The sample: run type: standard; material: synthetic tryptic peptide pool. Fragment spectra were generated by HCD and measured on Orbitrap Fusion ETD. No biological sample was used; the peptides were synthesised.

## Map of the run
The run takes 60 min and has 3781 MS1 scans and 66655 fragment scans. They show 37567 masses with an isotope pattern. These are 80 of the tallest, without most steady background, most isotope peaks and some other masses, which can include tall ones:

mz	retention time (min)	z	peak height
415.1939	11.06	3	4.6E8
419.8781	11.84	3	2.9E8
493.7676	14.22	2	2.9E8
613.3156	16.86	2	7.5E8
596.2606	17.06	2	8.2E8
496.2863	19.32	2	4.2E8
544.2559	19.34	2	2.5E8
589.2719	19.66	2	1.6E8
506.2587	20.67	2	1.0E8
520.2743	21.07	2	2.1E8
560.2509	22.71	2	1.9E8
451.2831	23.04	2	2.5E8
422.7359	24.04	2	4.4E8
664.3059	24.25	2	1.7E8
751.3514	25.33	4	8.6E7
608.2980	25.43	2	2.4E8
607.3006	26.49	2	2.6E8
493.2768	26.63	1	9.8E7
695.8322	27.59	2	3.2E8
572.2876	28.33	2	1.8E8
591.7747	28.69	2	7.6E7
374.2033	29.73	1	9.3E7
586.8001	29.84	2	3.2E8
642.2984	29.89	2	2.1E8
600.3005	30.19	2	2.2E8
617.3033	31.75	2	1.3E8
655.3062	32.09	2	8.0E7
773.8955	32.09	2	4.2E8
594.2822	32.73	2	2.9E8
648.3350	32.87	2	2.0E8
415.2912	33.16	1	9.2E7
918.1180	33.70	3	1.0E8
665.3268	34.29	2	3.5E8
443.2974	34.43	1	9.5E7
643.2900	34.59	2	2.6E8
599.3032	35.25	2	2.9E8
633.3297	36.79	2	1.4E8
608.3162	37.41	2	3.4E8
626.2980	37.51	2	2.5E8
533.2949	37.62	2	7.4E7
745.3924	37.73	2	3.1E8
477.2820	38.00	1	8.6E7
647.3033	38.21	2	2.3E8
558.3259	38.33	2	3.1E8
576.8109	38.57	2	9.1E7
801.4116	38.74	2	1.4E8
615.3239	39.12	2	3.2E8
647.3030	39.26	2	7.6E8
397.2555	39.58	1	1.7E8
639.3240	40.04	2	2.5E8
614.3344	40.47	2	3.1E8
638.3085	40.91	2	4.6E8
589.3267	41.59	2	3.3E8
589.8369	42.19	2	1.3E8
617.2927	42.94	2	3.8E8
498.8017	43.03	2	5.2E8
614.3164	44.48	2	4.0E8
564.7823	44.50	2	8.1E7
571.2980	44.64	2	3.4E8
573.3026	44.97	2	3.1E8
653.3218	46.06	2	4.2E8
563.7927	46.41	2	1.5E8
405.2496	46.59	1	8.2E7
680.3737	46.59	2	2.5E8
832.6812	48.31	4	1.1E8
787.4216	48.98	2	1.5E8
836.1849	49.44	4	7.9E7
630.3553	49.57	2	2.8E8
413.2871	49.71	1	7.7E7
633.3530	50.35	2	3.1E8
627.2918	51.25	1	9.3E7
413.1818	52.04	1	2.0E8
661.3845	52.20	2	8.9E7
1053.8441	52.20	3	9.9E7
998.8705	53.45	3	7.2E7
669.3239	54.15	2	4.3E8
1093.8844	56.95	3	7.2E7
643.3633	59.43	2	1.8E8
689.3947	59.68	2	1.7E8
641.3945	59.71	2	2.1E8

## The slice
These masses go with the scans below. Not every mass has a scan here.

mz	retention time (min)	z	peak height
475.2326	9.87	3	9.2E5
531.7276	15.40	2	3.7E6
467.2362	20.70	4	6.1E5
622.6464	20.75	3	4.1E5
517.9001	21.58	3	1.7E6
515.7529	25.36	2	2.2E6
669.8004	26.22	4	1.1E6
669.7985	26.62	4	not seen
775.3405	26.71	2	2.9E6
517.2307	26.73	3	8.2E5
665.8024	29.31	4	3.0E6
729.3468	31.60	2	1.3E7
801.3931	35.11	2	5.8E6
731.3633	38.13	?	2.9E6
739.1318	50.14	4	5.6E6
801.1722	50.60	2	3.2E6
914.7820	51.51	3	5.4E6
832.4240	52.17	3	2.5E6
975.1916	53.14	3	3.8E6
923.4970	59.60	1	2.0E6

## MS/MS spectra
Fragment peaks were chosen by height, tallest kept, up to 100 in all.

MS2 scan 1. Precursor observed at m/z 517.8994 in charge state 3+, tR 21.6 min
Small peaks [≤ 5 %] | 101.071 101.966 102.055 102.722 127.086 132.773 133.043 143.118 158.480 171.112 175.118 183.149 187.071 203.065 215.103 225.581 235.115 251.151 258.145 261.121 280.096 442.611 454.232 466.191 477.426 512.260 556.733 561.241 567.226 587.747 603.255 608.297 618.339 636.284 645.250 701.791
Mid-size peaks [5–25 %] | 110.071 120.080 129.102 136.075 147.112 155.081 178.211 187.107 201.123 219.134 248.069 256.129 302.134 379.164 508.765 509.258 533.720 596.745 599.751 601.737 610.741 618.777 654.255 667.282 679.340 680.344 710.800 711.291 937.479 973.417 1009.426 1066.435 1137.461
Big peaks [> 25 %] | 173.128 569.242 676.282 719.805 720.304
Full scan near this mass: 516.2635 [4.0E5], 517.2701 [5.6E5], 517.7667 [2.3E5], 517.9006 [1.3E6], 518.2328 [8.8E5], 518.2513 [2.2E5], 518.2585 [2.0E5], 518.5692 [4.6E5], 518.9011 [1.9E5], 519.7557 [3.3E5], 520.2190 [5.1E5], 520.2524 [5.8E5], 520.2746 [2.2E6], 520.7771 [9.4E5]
Rank 1: ISDVAGPHGDHSC[+57.0215]SL (prob. 0.99)
Peak labels: Imm-H at 110.07, int GP-CO at 127.09, Imm-C(cam) at 133.04, int VA-CO at 143.12, int GP at 155.08, int VA at 171.11, a2 at 173.13, int DV-CO at 187.11, b2 at 201.12, int SD at 203.07, int DV at 215.10, y2 at 219.13, int PH at 235.12, int SC[+57.0215] at 248.07, y5^2 at 302.13, y3 at 379.16, y4 at 466.19, y10^2 at 533.72, y11^2 at 569.24, y5 at 603.26, y12^2 at 618.78, b13^2 at 667.28, y13^2 at 676.28, b14-H2O^2 at 701.79, b14^2 at 710.80, b14^2 M+1 at 711.29, y14^2 at 719.81, y14^2 M+1 at 720.30, y9 at 1009.43, y10 at 1066.44, y11 at 1137.46

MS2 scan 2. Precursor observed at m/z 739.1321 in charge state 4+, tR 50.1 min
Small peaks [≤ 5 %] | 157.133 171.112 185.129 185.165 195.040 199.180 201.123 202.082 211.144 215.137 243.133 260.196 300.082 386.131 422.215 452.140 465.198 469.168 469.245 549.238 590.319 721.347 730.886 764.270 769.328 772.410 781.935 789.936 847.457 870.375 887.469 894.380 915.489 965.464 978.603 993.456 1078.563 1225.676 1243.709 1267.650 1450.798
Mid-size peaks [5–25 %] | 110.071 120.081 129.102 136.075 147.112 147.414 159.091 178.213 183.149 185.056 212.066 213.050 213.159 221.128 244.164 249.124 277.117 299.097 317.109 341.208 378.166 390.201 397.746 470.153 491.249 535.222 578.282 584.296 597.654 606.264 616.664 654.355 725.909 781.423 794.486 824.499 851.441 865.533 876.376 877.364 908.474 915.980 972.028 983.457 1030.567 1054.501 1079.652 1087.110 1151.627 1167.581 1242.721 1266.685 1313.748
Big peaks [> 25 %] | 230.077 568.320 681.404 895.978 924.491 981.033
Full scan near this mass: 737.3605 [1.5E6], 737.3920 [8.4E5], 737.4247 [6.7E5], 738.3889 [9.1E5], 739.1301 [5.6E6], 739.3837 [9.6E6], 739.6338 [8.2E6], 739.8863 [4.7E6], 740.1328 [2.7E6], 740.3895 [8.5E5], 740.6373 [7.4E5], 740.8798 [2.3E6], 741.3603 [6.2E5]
Rank 1: DNSSTFELVLGPDQHAYTLALLGNHLK (prob. 0.99)
Peak labels: Imm-H at 110.07, Imm-F at 120.08, y1-H2O at 129.10, Imm-Y at 136.08, y1 at 147.11, int LA-CO at 157.13, int LG at 171.11, int LA at 185.13, int LV-CO at 185.17, a2 at 202.08, b2-H2O at 212.07, b2-NH3 at 213.05, int LV at 213.16, int TL at 215.14, int TF-CO at 221.13, b2 at 230.08, int EL at 243.13, int TF at 249.12, y2 at 260.20, int FE at 277.12, b3-H2O at 299.10, b3-NH3 at 300.08, b3 at 317.11, y6^2 at 341.21, int TFE at 378.17, b4-H2O at 386.13, int FEL at 390.20, y7^2 at 397.75, int LGNH at 422.22, int STFE at 465.20, int TFEL at 491.25, int PDQHA at 549.24, y5 at 568.32, y16^3 at 597.65, y17^3 at 616.66, y18^3 at 654.36, y6 at 681.40, y13^2 at 725.91, b7-NH3 at 764.27, y14-NH3^2 at 781.42, y14-NH3^2 M+1 at 781.94, y14^2 at 789.94, y7 at 794.49, y15^2 at 847.46, y8 at 865.53, b8-H2O at 876.38, b8-NH3 at 877.36, y16-NH3^2 at 887.47, b8 at 894.38, y16^2 at 895.98, y17-H2O^2 at 915.49, y17-NH3^2 at 915.98, y17^2 at 924.49, a9 at 965.46, y18-H2O^2 at 972.03, y9 at 978.60, y18^2 at 981.03, b9 at 993.46, y19^2 at 1030.57, y10 at 1079.65, y20^2 at 1087.11, y21^2 at 1151.63, y11-NH3 at 1225.68, y11 at 1242.72, y11 M+1 at 1243.71, y23-H2O^2 at 1266.69, y12 at 1313.75, y13 at 1450.80

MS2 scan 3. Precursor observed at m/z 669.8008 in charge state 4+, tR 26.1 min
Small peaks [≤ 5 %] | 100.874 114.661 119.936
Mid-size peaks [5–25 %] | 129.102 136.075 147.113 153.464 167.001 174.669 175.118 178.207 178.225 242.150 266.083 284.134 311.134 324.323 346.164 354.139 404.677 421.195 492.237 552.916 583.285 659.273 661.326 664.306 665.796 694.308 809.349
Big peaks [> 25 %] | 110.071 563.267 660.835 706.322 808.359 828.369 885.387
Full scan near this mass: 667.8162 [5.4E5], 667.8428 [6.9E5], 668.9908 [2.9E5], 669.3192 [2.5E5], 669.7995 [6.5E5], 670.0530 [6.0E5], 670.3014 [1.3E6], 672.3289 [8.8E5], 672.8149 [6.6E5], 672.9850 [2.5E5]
Rank 1: SEHYAAPQLHGYGPM[+15.9949]NVNMAAHHGA (prob. 0.90)
Peak labels: Imm-H at 110.07, Imm-Y at 136.08, int QL at 242.15, y3 at 284.13, int AHH at 346.16, b3 at 354.14, y8^2 at 404.68, y4 at 421.20, y5 at 492.24, y6 at 563.27, b6 at 659.27, y7 at 694.31, b13^2 at 706.32, y8 at 808.36, y8 M+1 at 809.35, b15^2 at 828.37, b16^2 at 885.39

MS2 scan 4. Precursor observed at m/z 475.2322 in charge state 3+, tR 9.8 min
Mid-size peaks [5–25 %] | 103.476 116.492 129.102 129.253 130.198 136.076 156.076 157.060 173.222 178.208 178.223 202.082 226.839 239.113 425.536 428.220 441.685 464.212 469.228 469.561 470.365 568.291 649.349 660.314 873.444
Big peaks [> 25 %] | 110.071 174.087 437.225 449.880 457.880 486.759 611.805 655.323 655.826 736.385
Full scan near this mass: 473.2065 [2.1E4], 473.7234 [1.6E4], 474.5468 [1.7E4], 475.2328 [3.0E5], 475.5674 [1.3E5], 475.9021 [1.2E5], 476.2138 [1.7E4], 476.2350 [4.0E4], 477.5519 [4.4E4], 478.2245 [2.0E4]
Rank 1: NSSYVHSSLHRH (prob. 0.99)
Peak labels: Imm-H at 110.07, Imm-Y at 136.08, y1 at 156.08, a2 at 174.09, b2 at 202.08, y7-H2O^2 at 428.22, y7^2 at 437.23, parent-H2O^3 at 469.23, parent-NH3^3 at 469.56, y8^2 at 486.76, y9^2 at 568.29, y10^2 at 611.81, y5 at 649.35, y11^2 at 655.32, y11^2 M+1 at 655.83, y6 at 736.39, y7 at 873.44

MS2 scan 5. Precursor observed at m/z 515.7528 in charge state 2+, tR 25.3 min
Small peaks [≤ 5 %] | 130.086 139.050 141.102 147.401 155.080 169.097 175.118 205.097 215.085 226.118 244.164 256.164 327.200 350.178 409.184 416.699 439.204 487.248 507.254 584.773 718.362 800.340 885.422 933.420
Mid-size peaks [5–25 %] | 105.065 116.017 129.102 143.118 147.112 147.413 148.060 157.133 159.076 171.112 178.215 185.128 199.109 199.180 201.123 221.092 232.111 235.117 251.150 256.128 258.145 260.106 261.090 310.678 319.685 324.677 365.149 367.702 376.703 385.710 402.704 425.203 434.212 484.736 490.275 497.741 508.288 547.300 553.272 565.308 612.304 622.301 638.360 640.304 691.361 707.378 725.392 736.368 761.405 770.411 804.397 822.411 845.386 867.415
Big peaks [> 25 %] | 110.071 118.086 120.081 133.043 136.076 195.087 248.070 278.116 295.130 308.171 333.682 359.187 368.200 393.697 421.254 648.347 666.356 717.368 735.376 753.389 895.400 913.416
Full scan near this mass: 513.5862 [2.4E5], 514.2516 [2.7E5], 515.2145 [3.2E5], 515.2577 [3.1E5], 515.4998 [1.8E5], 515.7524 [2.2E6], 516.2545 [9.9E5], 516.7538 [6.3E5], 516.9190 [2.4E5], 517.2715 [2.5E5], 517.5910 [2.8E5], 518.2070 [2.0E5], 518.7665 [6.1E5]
Rank 1: GHILSGTSC[+57.0215]V (prob. 0.99)
Peak labels: Imm-H at 110.07, y1 at 118.09, Imm-C(cam) at 133.04, int GT at 159.08, b2 at 195.09, int LS at 201.12, int SC[+57.0215] at 248.07, int HI at 251.15, int LSG at 258.15, y2-H2O at 260.11, y2 at 278.12, b3 at 308.17, b7-H2O^2 at 324.68, b7^2 at 333.68, int LSGT at 359.19, y3 at 365.15, b4 at 421.25, b5-H2O at 490.28, b5 at 508.29, b6-H2O at 547.30, b6 at 565.31, a7 at 638.36, b7-H2O at 648.35, b7 at 666.36, a8 at 725.39, b8-H2O at 735.38, b8-H2O M+1 at 736.37, b8 at 753.39, a9 at 885.42, b9-H2O at 895.40, b9 at 913.42

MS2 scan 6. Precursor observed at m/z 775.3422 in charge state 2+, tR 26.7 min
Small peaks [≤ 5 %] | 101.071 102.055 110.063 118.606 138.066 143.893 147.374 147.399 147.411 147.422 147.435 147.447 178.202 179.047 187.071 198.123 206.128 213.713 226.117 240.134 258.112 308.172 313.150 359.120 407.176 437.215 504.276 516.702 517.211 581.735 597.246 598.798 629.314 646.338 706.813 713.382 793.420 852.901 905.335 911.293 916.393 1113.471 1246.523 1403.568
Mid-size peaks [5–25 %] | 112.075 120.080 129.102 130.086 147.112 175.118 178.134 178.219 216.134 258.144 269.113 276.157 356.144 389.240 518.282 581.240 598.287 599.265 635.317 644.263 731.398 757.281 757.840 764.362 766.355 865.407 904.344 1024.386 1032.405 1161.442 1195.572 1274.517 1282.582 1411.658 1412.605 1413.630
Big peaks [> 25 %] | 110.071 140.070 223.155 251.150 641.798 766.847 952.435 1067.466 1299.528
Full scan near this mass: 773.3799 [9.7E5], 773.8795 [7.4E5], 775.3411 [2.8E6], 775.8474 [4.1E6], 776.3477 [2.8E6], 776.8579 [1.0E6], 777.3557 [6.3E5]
Rank 1: HIGEC[+57.0215]C[+57.0215]FQEIEK (prob. 0.99)
Peak labels: Imm-Q at 101.07, Imm-E at 102.06, Imm-H at 110.07, Imm-F at 120.08, y1-H2O at 129.10, y1-NH3 at 130.09, y1 at 147.11, int GE at 187.07, a2 at 223.16, b2 at 251.15, int QE at 258.11, y2-H2O at 258.14, y2 at 276.16, b3 at 308.17, y3 at 389.24, b4 at 437.22, b8^2 at 516.70, b8^2 M+1 at 517.21, y4 at 518.28, b5 at 597.25, y5-NH3 at 629.31, y5 at 646.34, y11^2 at 706.81, b6 at 757.28, y6 at 793.42, b7 at 904.34, b7 M+1 at 905.34, b8 at 1032.41, y8 at 1113.47, b9 at 1161.44, a10 at 1246.52, b10 at 1274.52, y10 at 1299.53, b11 at 1403.57, y11 at 1412.61, y11 M+1 at 1413.63

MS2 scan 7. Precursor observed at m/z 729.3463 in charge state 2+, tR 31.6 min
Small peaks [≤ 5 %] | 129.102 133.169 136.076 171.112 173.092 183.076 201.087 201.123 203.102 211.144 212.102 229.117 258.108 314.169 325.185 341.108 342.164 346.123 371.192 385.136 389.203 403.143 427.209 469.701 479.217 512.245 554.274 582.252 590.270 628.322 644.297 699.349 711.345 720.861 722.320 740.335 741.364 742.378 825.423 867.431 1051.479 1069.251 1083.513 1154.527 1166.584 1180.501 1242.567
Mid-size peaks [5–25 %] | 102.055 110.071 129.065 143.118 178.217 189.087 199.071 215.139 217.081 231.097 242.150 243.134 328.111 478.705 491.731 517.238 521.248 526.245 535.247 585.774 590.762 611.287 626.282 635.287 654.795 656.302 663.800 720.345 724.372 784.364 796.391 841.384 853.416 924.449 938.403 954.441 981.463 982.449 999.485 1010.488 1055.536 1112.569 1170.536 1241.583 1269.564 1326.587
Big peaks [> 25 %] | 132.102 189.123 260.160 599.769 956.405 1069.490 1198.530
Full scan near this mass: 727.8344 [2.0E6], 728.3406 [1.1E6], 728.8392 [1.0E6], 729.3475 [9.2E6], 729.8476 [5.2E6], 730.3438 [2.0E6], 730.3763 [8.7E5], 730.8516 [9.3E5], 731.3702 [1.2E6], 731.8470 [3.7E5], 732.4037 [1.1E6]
Rank 1: DTEGPRQGDLEAGL (prob. 0.99)
Peak labels: Imm-E at 102.06, int AG at 129.07, y1 at 132.10, y2-H2O at 171.11, int EA-CO at 173.09, int EA-H2O at 183.08, a2 at 189.09, y2 at 189.12, b2-H2O at 199.07, int EA at 201.09, int DL-CO at 201.12, int TE-CO at 203.10, int LE-CO at 215.14, b2 at 217.08, int DL at 229.12, int TE at 231.10, y3-H2O at 242.15, int LE at 243.13, int EAG at 258.11, y3 at 260.16, int LEA at 314.17, b3-H2O at 328.11, b3 at 346.12, y4-H2O at 371.19, b4-H2O at 385.14, y4 at 389.20, b4 at 403.14, b9-H2O^2 at 469.70, b9^2 at 478.71, b10-H2O^2 at 526.25, b10^2 at 535.25, int PRQGD at 554.27, b11-H2O^2 at 590.76, b11^2 at 599.77, b12-H2O^2 at 626.28, b12^2 at 635.29, b13-H2O^2 at 654.80, b6 at 656.30, b13^2 at 663.80, parent-H2O^2 at 720.35, b7 at 784.36, b8 at 841.38, b9-H2O at 938.40, b9 at 956.41, b10-H2O at 1051.48, y10 at 1055.54, b10 at 1069.49, y11 at 1112.57, a11 at 1170.54, b11 at 1198.53, a12 at 1241.58, a12 M+1 at 1242.57, b12 at 1269.56, b13 at 1326.59

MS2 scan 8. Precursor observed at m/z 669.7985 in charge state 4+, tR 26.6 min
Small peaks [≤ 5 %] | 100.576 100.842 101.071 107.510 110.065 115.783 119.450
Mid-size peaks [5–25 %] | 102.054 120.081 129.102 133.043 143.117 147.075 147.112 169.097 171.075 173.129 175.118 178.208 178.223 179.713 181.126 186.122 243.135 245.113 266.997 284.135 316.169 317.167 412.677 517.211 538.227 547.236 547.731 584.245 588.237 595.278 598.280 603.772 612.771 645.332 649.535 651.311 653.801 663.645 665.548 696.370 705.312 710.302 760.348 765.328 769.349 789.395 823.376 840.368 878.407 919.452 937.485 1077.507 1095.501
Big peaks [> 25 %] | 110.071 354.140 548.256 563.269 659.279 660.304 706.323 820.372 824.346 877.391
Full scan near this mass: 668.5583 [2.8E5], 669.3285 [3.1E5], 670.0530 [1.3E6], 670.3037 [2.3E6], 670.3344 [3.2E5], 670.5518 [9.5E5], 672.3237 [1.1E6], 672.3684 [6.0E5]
Same precursor as scan 3. A modification may sit on another residue here, which would move the fragments between the two sites. The peaks in common include that scan's b3, b6, b13^2, y3 and y6.
Rank 1: SEHYAAPQLHGYGPMNVNM[+15.9949]AAHHGA (prob. 0.99)
Peak labels: Imm-Q at 101.07, Imm-E at 102.05, Imm-H at 110.07, y2 at 147.08, int AP at 169.10, y3 at 284.14, b3 at 354.14, y8^2 at 412.68, b4 at 517.21, y6 at 563.27, b5 at 588.24, y17^3 at 598.28, parent-CH4SO^4 at 653.80, b6 at 659.28, parent-NH3^4 at 665.55, b19^3 at 705.31, b13^2 at 706.32, y7 at 710.30, y8-CH4SO at 760.35, b15^2 at 820.37, y8 at 824.35, y16^2 at 840.37, b16^2 at 877.39

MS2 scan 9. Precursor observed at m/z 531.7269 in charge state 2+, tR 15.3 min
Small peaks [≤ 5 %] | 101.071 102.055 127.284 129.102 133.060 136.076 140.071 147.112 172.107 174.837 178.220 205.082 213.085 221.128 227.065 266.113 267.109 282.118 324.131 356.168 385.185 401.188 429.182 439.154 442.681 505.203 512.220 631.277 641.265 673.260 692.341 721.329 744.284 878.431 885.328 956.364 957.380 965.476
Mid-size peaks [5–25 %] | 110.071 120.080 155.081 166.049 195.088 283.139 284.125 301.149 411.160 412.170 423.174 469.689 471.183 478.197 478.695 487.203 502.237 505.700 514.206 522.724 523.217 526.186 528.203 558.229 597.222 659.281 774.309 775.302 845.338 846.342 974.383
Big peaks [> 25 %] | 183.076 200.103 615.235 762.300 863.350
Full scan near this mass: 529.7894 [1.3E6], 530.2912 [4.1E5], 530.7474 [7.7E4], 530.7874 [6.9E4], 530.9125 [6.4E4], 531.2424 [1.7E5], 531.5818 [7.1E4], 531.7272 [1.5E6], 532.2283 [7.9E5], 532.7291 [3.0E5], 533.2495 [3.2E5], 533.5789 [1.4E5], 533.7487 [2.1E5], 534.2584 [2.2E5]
Rank 1: AQTFSGHEDA (prob. 0.99)
Peak labels: Imm-Q at 101.07, Imm-E at 102.06, Imm-H at 110.07, Imm-F at 120.08, a2 at 172.11, b2-NH3 at 183.08, int GH at 195.09, b2 at 200.10, y2 at 205.08, int HE at 267.11, int SGH at 282.12, b3-H2O at 283.14, b3-NH3 at 284.13, b3 at 301.15, int GHE at 324.13, int SGHE at 411.16, y8-H2O^2 at 423.17, int FSGH at 429.18, int GHED at 439.15, y4 at 471.18, b9-H2O^2 at 478.20, b9-H2O^2 M+1 at 478.70, b9^2 at 487.20, parent-H2O^2 at 522.72, parent-NH3^2 at 523.22, y5 at 528.20, y6-H2O at 597.22, y6 at 615.24, y7 at 762.30, y8-H2O at 845.34, y8-H2O M+1 at 846.34, y8 at 863.35, b9-NH3 at 956.36, b9-NH3 M+1 at 957.38, y9-NH3 at 974.38

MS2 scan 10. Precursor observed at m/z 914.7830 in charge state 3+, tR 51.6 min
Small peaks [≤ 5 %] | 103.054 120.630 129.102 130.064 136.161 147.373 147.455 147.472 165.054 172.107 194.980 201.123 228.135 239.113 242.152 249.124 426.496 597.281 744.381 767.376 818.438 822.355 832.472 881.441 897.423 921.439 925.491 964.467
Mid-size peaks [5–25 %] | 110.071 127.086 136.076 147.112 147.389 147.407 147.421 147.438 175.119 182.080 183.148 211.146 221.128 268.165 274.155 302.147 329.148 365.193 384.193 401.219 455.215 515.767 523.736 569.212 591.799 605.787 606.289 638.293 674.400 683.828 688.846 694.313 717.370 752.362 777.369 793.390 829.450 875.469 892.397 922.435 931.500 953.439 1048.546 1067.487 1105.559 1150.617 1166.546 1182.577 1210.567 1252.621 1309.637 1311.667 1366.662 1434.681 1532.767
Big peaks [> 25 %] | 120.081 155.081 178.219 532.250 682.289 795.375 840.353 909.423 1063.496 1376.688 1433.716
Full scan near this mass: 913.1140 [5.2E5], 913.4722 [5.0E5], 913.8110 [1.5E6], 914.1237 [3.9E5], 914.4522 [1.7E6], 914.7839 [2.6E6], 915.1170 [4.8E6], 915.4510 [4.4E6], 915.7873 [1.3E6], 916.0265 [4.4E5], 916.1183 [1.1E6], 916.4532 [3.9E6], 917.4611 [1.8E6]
Rank 1: MGEHNLLNPGFVGPLVNIHTGDTFY (prob. 0.99)
Peak labels: Imm-H at 110.07, Imm-F at 120.08, int PG-CO at 127.09, Imm-Y at 136.08, int PG at 155.08, y1 at 182.08, int PL-CO at 183.15, int PL at 211.15, int TF-CO at 221.13, int NL at 228.14, int HT at 239.11, int TF at 249.12, int GPL at 268.17, int PGF at 302.15, y2 at 329.15, int HNL at 365.19, int PGFV at 401.22, b8^2 at 455.22, b10-NH3^2 at 523.74, b10^2 at 532.25, b5 at 569.21, b11-NH3^2 at 597.28, b11^2 at 605.79, b11^2 M+1 at 606.29, int PLVNIH at 674.40, b6 at 682.29, b13^2 at 683.83, y12^2 at 688.85, y13^2 at 717.37, a7 at 767.38, b7-H2O at 777.37, b7 at 795.38, y7-H2O at 822.36, y7 at 840.35, a8 at 881.44, b8-NH3 at 892.40, b8 at 909.42, y8 at 953.44, b10 at 1063.50, y9 at 1067.49, y10 at 1166.55, a11 at 1182.58, b11 at 1210.57, b12 at 1309.64, b13 at 1366.66, y12 at 1376.69, y13 at 1433.72, y14 at 1532.77

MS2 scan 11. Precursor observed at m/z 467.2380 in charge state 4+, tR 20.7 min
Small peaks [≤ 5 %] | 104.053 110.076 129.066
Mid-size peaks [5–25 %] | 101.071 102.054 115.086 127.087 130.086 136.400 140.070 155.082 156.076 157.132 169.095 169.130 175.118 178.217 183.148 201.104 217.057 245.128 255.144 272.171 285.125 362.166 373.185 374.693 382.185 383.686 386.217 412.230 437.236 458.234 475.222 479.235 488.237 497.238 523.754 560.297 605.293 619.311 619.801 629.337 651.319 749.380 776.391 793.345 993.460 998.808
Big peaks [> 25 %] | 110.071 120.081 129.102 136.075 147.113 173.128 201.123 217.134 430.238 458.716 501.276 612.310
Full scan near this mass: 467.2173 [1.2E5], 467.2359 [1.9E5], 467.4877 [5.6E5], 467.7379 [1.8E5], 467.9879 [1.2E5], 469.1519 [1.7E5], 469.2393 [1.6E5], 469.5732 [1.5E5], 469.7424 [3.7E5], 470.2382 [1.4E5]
Rank 1: SLSSGHVHSTPFQAGTPR (prob. 0.90)
Peak labels: Imm-Q at 101.07, Imm-H at 110.07, Imm-F at 120.08, int AG at 129.07, a2 at 173.13, y1 at 175.12, b2 at 201.12, int PF-CO at 217.13, int PF at 245.13, y2-NH3 at 255.14, y2 at 272.17, int PFQ at 373.19, y4-H2O at 412.23, y4 at 430.24, y8^2 at 437.24, y9-NH3^2 at 479.24, b10-H2O^2 at 488.24, b10^2 at 497.24, y5 at 501.28, y6-NH3 at 612.31, b12^2 at 619.31, y6 at 629.34, y7 at 776.39, b10 at 993.46

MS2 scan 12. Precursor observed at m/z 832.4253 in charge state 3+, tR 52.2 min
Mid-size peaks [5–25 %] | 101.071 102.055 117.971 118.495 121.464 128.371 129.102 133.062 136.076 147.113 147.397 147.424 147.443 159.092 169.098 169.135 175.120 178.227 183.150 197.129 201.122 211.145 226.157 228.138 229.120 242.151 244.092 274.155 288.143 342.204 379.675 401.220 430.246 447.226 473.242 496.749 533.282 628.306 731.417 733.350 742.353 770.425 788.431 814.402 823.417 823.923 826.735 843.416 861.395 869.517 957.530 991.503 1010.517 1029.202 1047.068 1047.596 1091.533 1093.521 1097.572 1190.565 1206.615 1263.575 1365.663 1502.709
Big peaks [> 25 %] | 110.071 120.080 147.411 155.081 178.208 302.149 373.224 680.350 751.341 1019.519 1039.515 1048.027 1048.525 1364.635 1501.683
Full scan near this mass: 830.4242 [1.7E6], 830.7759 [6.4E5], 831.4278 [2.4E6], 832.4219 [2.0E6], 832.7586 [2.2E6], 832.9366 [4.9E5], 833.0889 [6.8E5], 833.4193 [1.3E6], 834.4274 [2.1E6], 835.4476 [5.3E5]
Rank 1: PGFVGPLVNIHTGDTFYFPNFR (prob. 0.99)
Peak labels: Imm-H at 110.07, Imm-F at 120.08, Imm-Y at 136.08, b2 at 155.08, y1 at 175.12, int PL-CO at 183.15, int PL at 211.15, int NI at 228.14, a3 at 274.16, b3 at 302.15, a4 at 373.22, b4 at 401.22, y4 at 533.28, y5 at 680.35, y12-H2O^2 at 742.35, y12^2 at 751.34, parent-NH3^3 at 826.74, y6 at 843.42, y17-H2O^2 at 1010.52, y17^2 at 1019.52, y18-NH3^2 at 1039.52, y18^2 at 1048.03, y18^2 M+1 at 1048.53, y8 at 1091.53, y19^2 at 1097.57, y10 at 1263.58, y11 at 1364.64, y12 at 1501.68, y12 M+1 at 1502.71

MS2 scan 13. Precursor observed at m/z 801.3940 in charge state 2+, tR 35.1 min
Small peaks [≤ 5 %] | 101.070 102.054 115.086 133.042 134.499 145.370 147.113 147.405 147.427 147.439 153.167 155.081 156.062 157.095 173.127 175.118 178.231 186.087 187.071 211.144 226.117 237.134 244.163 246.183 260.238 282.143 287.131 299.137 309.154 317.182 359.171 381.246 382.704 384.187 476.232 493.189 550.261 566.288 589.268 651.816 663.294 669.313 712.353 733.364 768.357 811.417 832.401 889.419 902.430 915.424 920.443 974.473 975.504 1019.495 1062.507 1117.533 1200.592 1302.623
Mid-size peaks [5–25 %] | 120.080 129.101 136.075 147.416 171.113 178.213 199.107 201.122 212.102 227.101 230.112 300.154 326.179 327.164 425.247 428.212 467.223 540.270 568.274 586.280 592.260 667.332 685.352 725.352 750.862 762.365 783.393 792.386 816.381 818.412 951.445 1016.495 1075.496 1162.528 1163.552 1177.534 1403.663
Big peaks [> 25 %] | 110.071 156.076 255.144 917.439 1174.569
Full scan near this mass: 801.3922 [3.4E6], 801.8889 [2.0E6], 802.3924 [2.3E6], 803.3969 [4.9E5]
Rank 1: TPTQGTVTFEDVAVH (prob. 0.99)
Peak labels: Imm-Q at 101.07, Imm-E at 102.05, Imm-H at 110.07, Imm-F at 120.08, y1 at 156.08, a2 at 171.11, int TV-CO at 173.13, int QG at 186.09, b2 at 199.11, int TV at 201.12, int TQ-H2O at 212.10, int TQ at 230.11, y2-H2O at 237.13, y2 at 255.14, b3-H2O at 282.14, int TQG at 287.13, b3 at 300.15, int PTQ-H2O at 309.15, y3 at 326.18, int PTQ at 327.16, int PTQG at 384.19, y4 at 425.25, b4 at 428.21, b5-H2O at 467.22, int TFED at 493.19, y5 at 540.27, y10-H2O^2 at 550.26, b6-H2O at 568.27, b6 at 586.28, y12^2 at 651.82, b7-H2O at 667.33, y6 at 669.31, b7 at 685.35, y14^2 at 750.86, parent-H2O^2 at 792.39, y7 at 816.38, y8 at 917.44, y9 at 1016.50, b10 at 1062.51, y10 at 1117.53, y11 at 1174.57, b11 at 1177.53, y12 at 1302.62, y13 at 1403.66

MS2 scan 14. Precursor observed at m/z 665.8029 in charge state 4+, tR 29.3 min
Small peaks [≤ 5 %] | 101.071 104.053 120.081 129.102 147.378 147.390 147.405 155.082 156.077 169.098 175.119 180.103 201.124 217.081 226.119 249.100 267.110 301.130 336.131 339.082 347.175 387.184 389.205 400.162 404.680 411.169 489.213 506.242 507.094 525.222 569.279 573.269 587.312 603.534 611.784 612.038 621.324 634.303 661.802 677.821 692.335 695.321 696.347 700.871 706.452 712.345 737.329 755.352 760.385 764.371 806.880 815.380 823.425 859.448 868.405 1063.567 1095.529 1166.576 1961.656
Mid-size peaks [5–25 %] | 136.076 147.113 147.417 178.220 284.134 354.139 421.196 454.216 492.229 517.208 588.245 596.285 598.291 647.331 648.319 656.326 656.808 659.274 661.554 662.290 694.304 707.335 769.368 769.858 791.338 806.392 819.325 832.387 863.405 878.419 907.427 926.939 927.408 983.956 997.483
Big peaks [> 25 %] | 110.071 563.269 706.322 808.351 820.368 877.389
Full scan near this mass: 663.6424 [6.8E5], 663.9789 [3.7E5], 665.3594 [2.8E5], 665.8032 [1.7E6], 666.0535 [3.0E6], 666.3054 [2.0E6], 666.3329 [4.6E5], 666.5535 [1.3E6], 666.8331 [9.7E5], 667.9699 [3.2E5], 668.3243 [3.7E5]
Compared with scan 8, the neutral mass is about 15.98 Da lighter. Recurring here: that scan's b4, b5, b6, b13^2, b15^2, b16^2, y3 and y6. Moved by the same mass, divided by the ion's charge: that scan's y7 to 694.30, y8 to 808.35, y8^2 to 404.68, y16^2 to 832.39.
Rank 1: SEHYAAPQLHGYGPMNVNMAAHHGA (prob. 0.99)
Peak labels: Imm-Q at 101.07, Imm-M at 104.05, Imm-H at 110.07, Imm-Y at 136.08, int GP at 155.08, int AP at 169.10, b2 at 217.08, int PQ at 226.12, int EH-H2O at 249.10, int EH at 267.11, y3 at 284.13, int HY at 301.13, b3-H2O at 336.13, b3 at 354.14, int GPMN at 400.16, y8^2 at 404.68, y4 at 421.20, y9^2 at 454.22, a4 at 489.21, y5 at 492.23, b4 at 517.21, y6 at 563.27, b5 at 588.25, b11^2 at 596.29, y23^4 at 611.78, y23^4 M+1 at 612.04, b18^3 at 656.33, b6 at 659.27, parent-NH3^4 at 661.55, parent-NH3^4 M+1 at 661.80, b12^2 at 677.82, y7 at 694.30, int PQLHGY at 696.35, b13^2 at 706.32, y8-NH3 at 791.34, y8 at 808.35, y23^3 at 815.38, b15^2 at 820.37, y16^2 at 832.39, b16-H2O^2 at 868.41, b16^2 at 877.39, y9 at 907.43, b17^2 at 926.94, b18^2 at 983.96, b9 at 997.48

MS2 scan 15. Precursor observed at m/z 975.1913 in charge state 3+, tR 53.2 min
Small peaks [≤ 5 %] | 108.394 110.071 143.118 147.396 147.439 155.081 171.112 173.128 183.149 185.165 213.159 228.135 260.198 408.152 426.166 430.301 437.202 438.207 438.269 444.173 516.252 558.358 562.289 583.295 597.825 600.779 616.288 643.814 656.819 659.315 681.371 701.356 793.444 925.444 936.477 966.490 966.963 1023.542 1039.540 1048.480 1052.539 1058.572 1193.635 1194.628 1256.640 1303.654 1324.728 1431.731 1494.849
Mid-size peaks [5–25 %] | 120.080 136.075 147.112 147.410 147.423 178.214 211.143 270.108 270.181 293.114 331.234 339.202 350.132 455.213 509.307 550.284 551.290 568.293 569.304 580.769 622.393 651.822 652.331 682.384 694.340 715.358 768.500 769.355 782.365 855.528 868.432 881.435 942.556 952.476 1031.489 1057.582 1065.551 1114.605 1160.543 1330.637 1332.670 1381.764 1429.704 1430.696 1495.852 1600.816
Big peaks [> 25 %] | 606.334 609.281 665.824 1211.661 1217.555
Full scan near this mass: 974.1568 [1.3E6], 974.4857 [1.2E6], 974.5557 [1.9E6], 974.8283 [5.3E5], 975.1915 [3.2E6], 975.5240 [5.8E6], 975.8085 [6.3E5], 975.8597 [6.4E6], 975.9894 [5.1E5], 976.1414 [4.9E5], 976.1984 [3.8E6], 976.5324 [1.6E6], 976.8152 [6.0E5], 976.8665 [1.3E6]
Rank 1: LGHGAFGEVYEGLVIGLPGDSSPLQVAIK (prob. 0.99)
Peak labels: Imm-H at 110.07, Imm-F at 120.08, Imm-Y at 136.08, a2 at 143.12, y1 at 147.11, int PG at 155.08, b2 at 171.11, int LP-CO at 183.15, int LV-CO at 185.17, int LP at 211.14, int LV at 213.16, int QV at 228.14, y2 at 260.20, int PGD at 270.11, int GLV at 270.18, int YE at 293.11, y3 at 331.23, int PLQ at 339.20, int YEG at 350.13, y4 at 430.30, int PLQV at 438.27, int PGDSS at 444.17, int PLQVA at 509.31, b10^2 at 516.25, y5 at 558.36, b11^2 at 580.77, b6 at 583.30, y12-NH3^2 at 597.83, y12^2 at 606.33, b12^2 at 609.28, int PLQVAI at 622.39, b13-H2O^2 at 656.82, b13^2 at 665.82, y14-H2O^2 at 682.38, b14^2 at 715.36, y7 at 768.50, b8 at 769.36, y8 at 855.53, b9 at 868.43, y9 at 942.56, b10 at 1031.49, y10 at 1057.58, y10 M+1 at 1058.57, y11 at 1114.61, b11 at 1160.54, y12-H2O at 1193.64, y12-NH3 at 1194.63, y12 at 1211.66, b12 at 1217.56, y13 at 1324.73, b13 at 1330.64, b27^2 at 1332.67, y14 at 1381.76, b14 at 1429.70, b14 M+1 at 1430.70, y15 at 1494.85

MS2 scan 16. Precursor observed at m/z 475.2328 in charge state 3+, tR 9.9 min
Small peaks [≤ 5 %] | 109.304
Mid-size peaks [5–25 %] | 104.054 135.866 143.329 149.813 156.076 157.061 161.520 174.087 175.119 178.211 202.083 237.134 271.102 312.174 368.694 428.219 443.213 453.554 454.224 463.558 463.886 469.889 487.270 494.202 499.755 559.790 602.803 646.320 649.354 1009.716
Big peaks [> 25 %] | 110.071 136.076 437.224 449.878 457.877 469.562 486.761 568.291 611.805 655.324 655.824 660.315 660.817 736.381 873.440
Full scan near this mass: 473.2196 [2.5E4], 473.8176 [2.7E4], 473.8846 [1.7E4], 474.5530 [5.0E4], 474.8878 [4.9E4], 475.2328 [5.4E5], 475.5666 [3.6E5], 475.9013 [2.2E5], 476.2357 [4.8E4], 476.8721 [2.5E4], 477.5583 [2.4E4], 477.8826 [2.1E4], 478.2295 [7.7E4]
The same precursor as scan 4 and at about the same time. Recurring here: scan 4's y5, y6, y7, y7^2, y8^2, y9^2, y10^2 and y11^2.
Rank 1: NSSYVHSSLHRH (prob. 0.99)
Peak labels: Imm-H at 110.07, Imm-Y at 136.08, y1 at 156.08, a2 at 174.09, b2 at 202.08, int VH at 237.13, b3-H2O at 271.10, y2 at 312.17, y6^2 at 368.69, y7-H2O^2 at 428.22, y7^2 at 437.22, parent-NH3^3 at 469.56, parent-NH3^3 M+1 at 469.89, y8^2 at 486.76, y8^2 M+1 at 487.27, y9^2 at 568.29, y10-H2O^2 at 602.80, y10^2 at 611.81, y11-H2O^2 at 646.32, y5 at 649.35, y11^2 at 655.32, y11^2 M+1 at 655.82, y6 at 736.38, y7 at 873.44

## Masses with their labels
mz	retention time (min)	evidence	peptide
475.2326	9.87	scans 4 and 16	NSSYVHSSLHRH
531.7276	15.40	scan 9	AQTFSGHEDA
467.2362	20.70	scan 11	SLSSGHVHSTPFQAGTPR
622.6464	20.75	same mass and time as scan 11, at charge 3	SLSSGHVHSTPFQAGTPR
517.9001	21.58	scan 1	ISDVAGPHGDHSC[+57.0215]SL
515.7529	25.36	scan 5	GHILSGTSC[+57.0215]V
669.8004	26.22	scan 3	SEHYAAPQLHGYGPM[+15.9949]NVNMAAHHGA
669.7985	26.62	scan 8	SEHYAAPQLHGYGPMNVNM[+15.9949]AAHHGA
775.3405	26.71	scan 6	HIGEC[+57.0215]C[+57.0215]FQEIEK
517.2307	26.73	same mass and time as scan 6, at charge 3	HIGEC[+57.0215]C[+57.0215]FQEIEK
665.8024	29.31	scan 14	SEHYAAPQLHGYGPMNVNMAAHHGA
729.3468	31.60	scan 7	DTEGPRQGDLEAGL
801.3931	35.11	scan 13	TPTQGTVTFEDVAVH
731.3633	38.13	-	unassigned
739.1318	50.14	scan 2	DNSSTFELVLGPDQHAYTLALLGNHLK
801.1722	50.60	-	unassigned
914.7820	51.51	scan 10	MGEHNLLNPGFVGPLVNIHTGDTFY
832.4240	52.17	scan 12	PGFVGPLVNIHTGDTFYFPNFR
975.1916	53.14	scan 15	LGHGAFGEVYEGLVIGLPGDSSPLQVAIK
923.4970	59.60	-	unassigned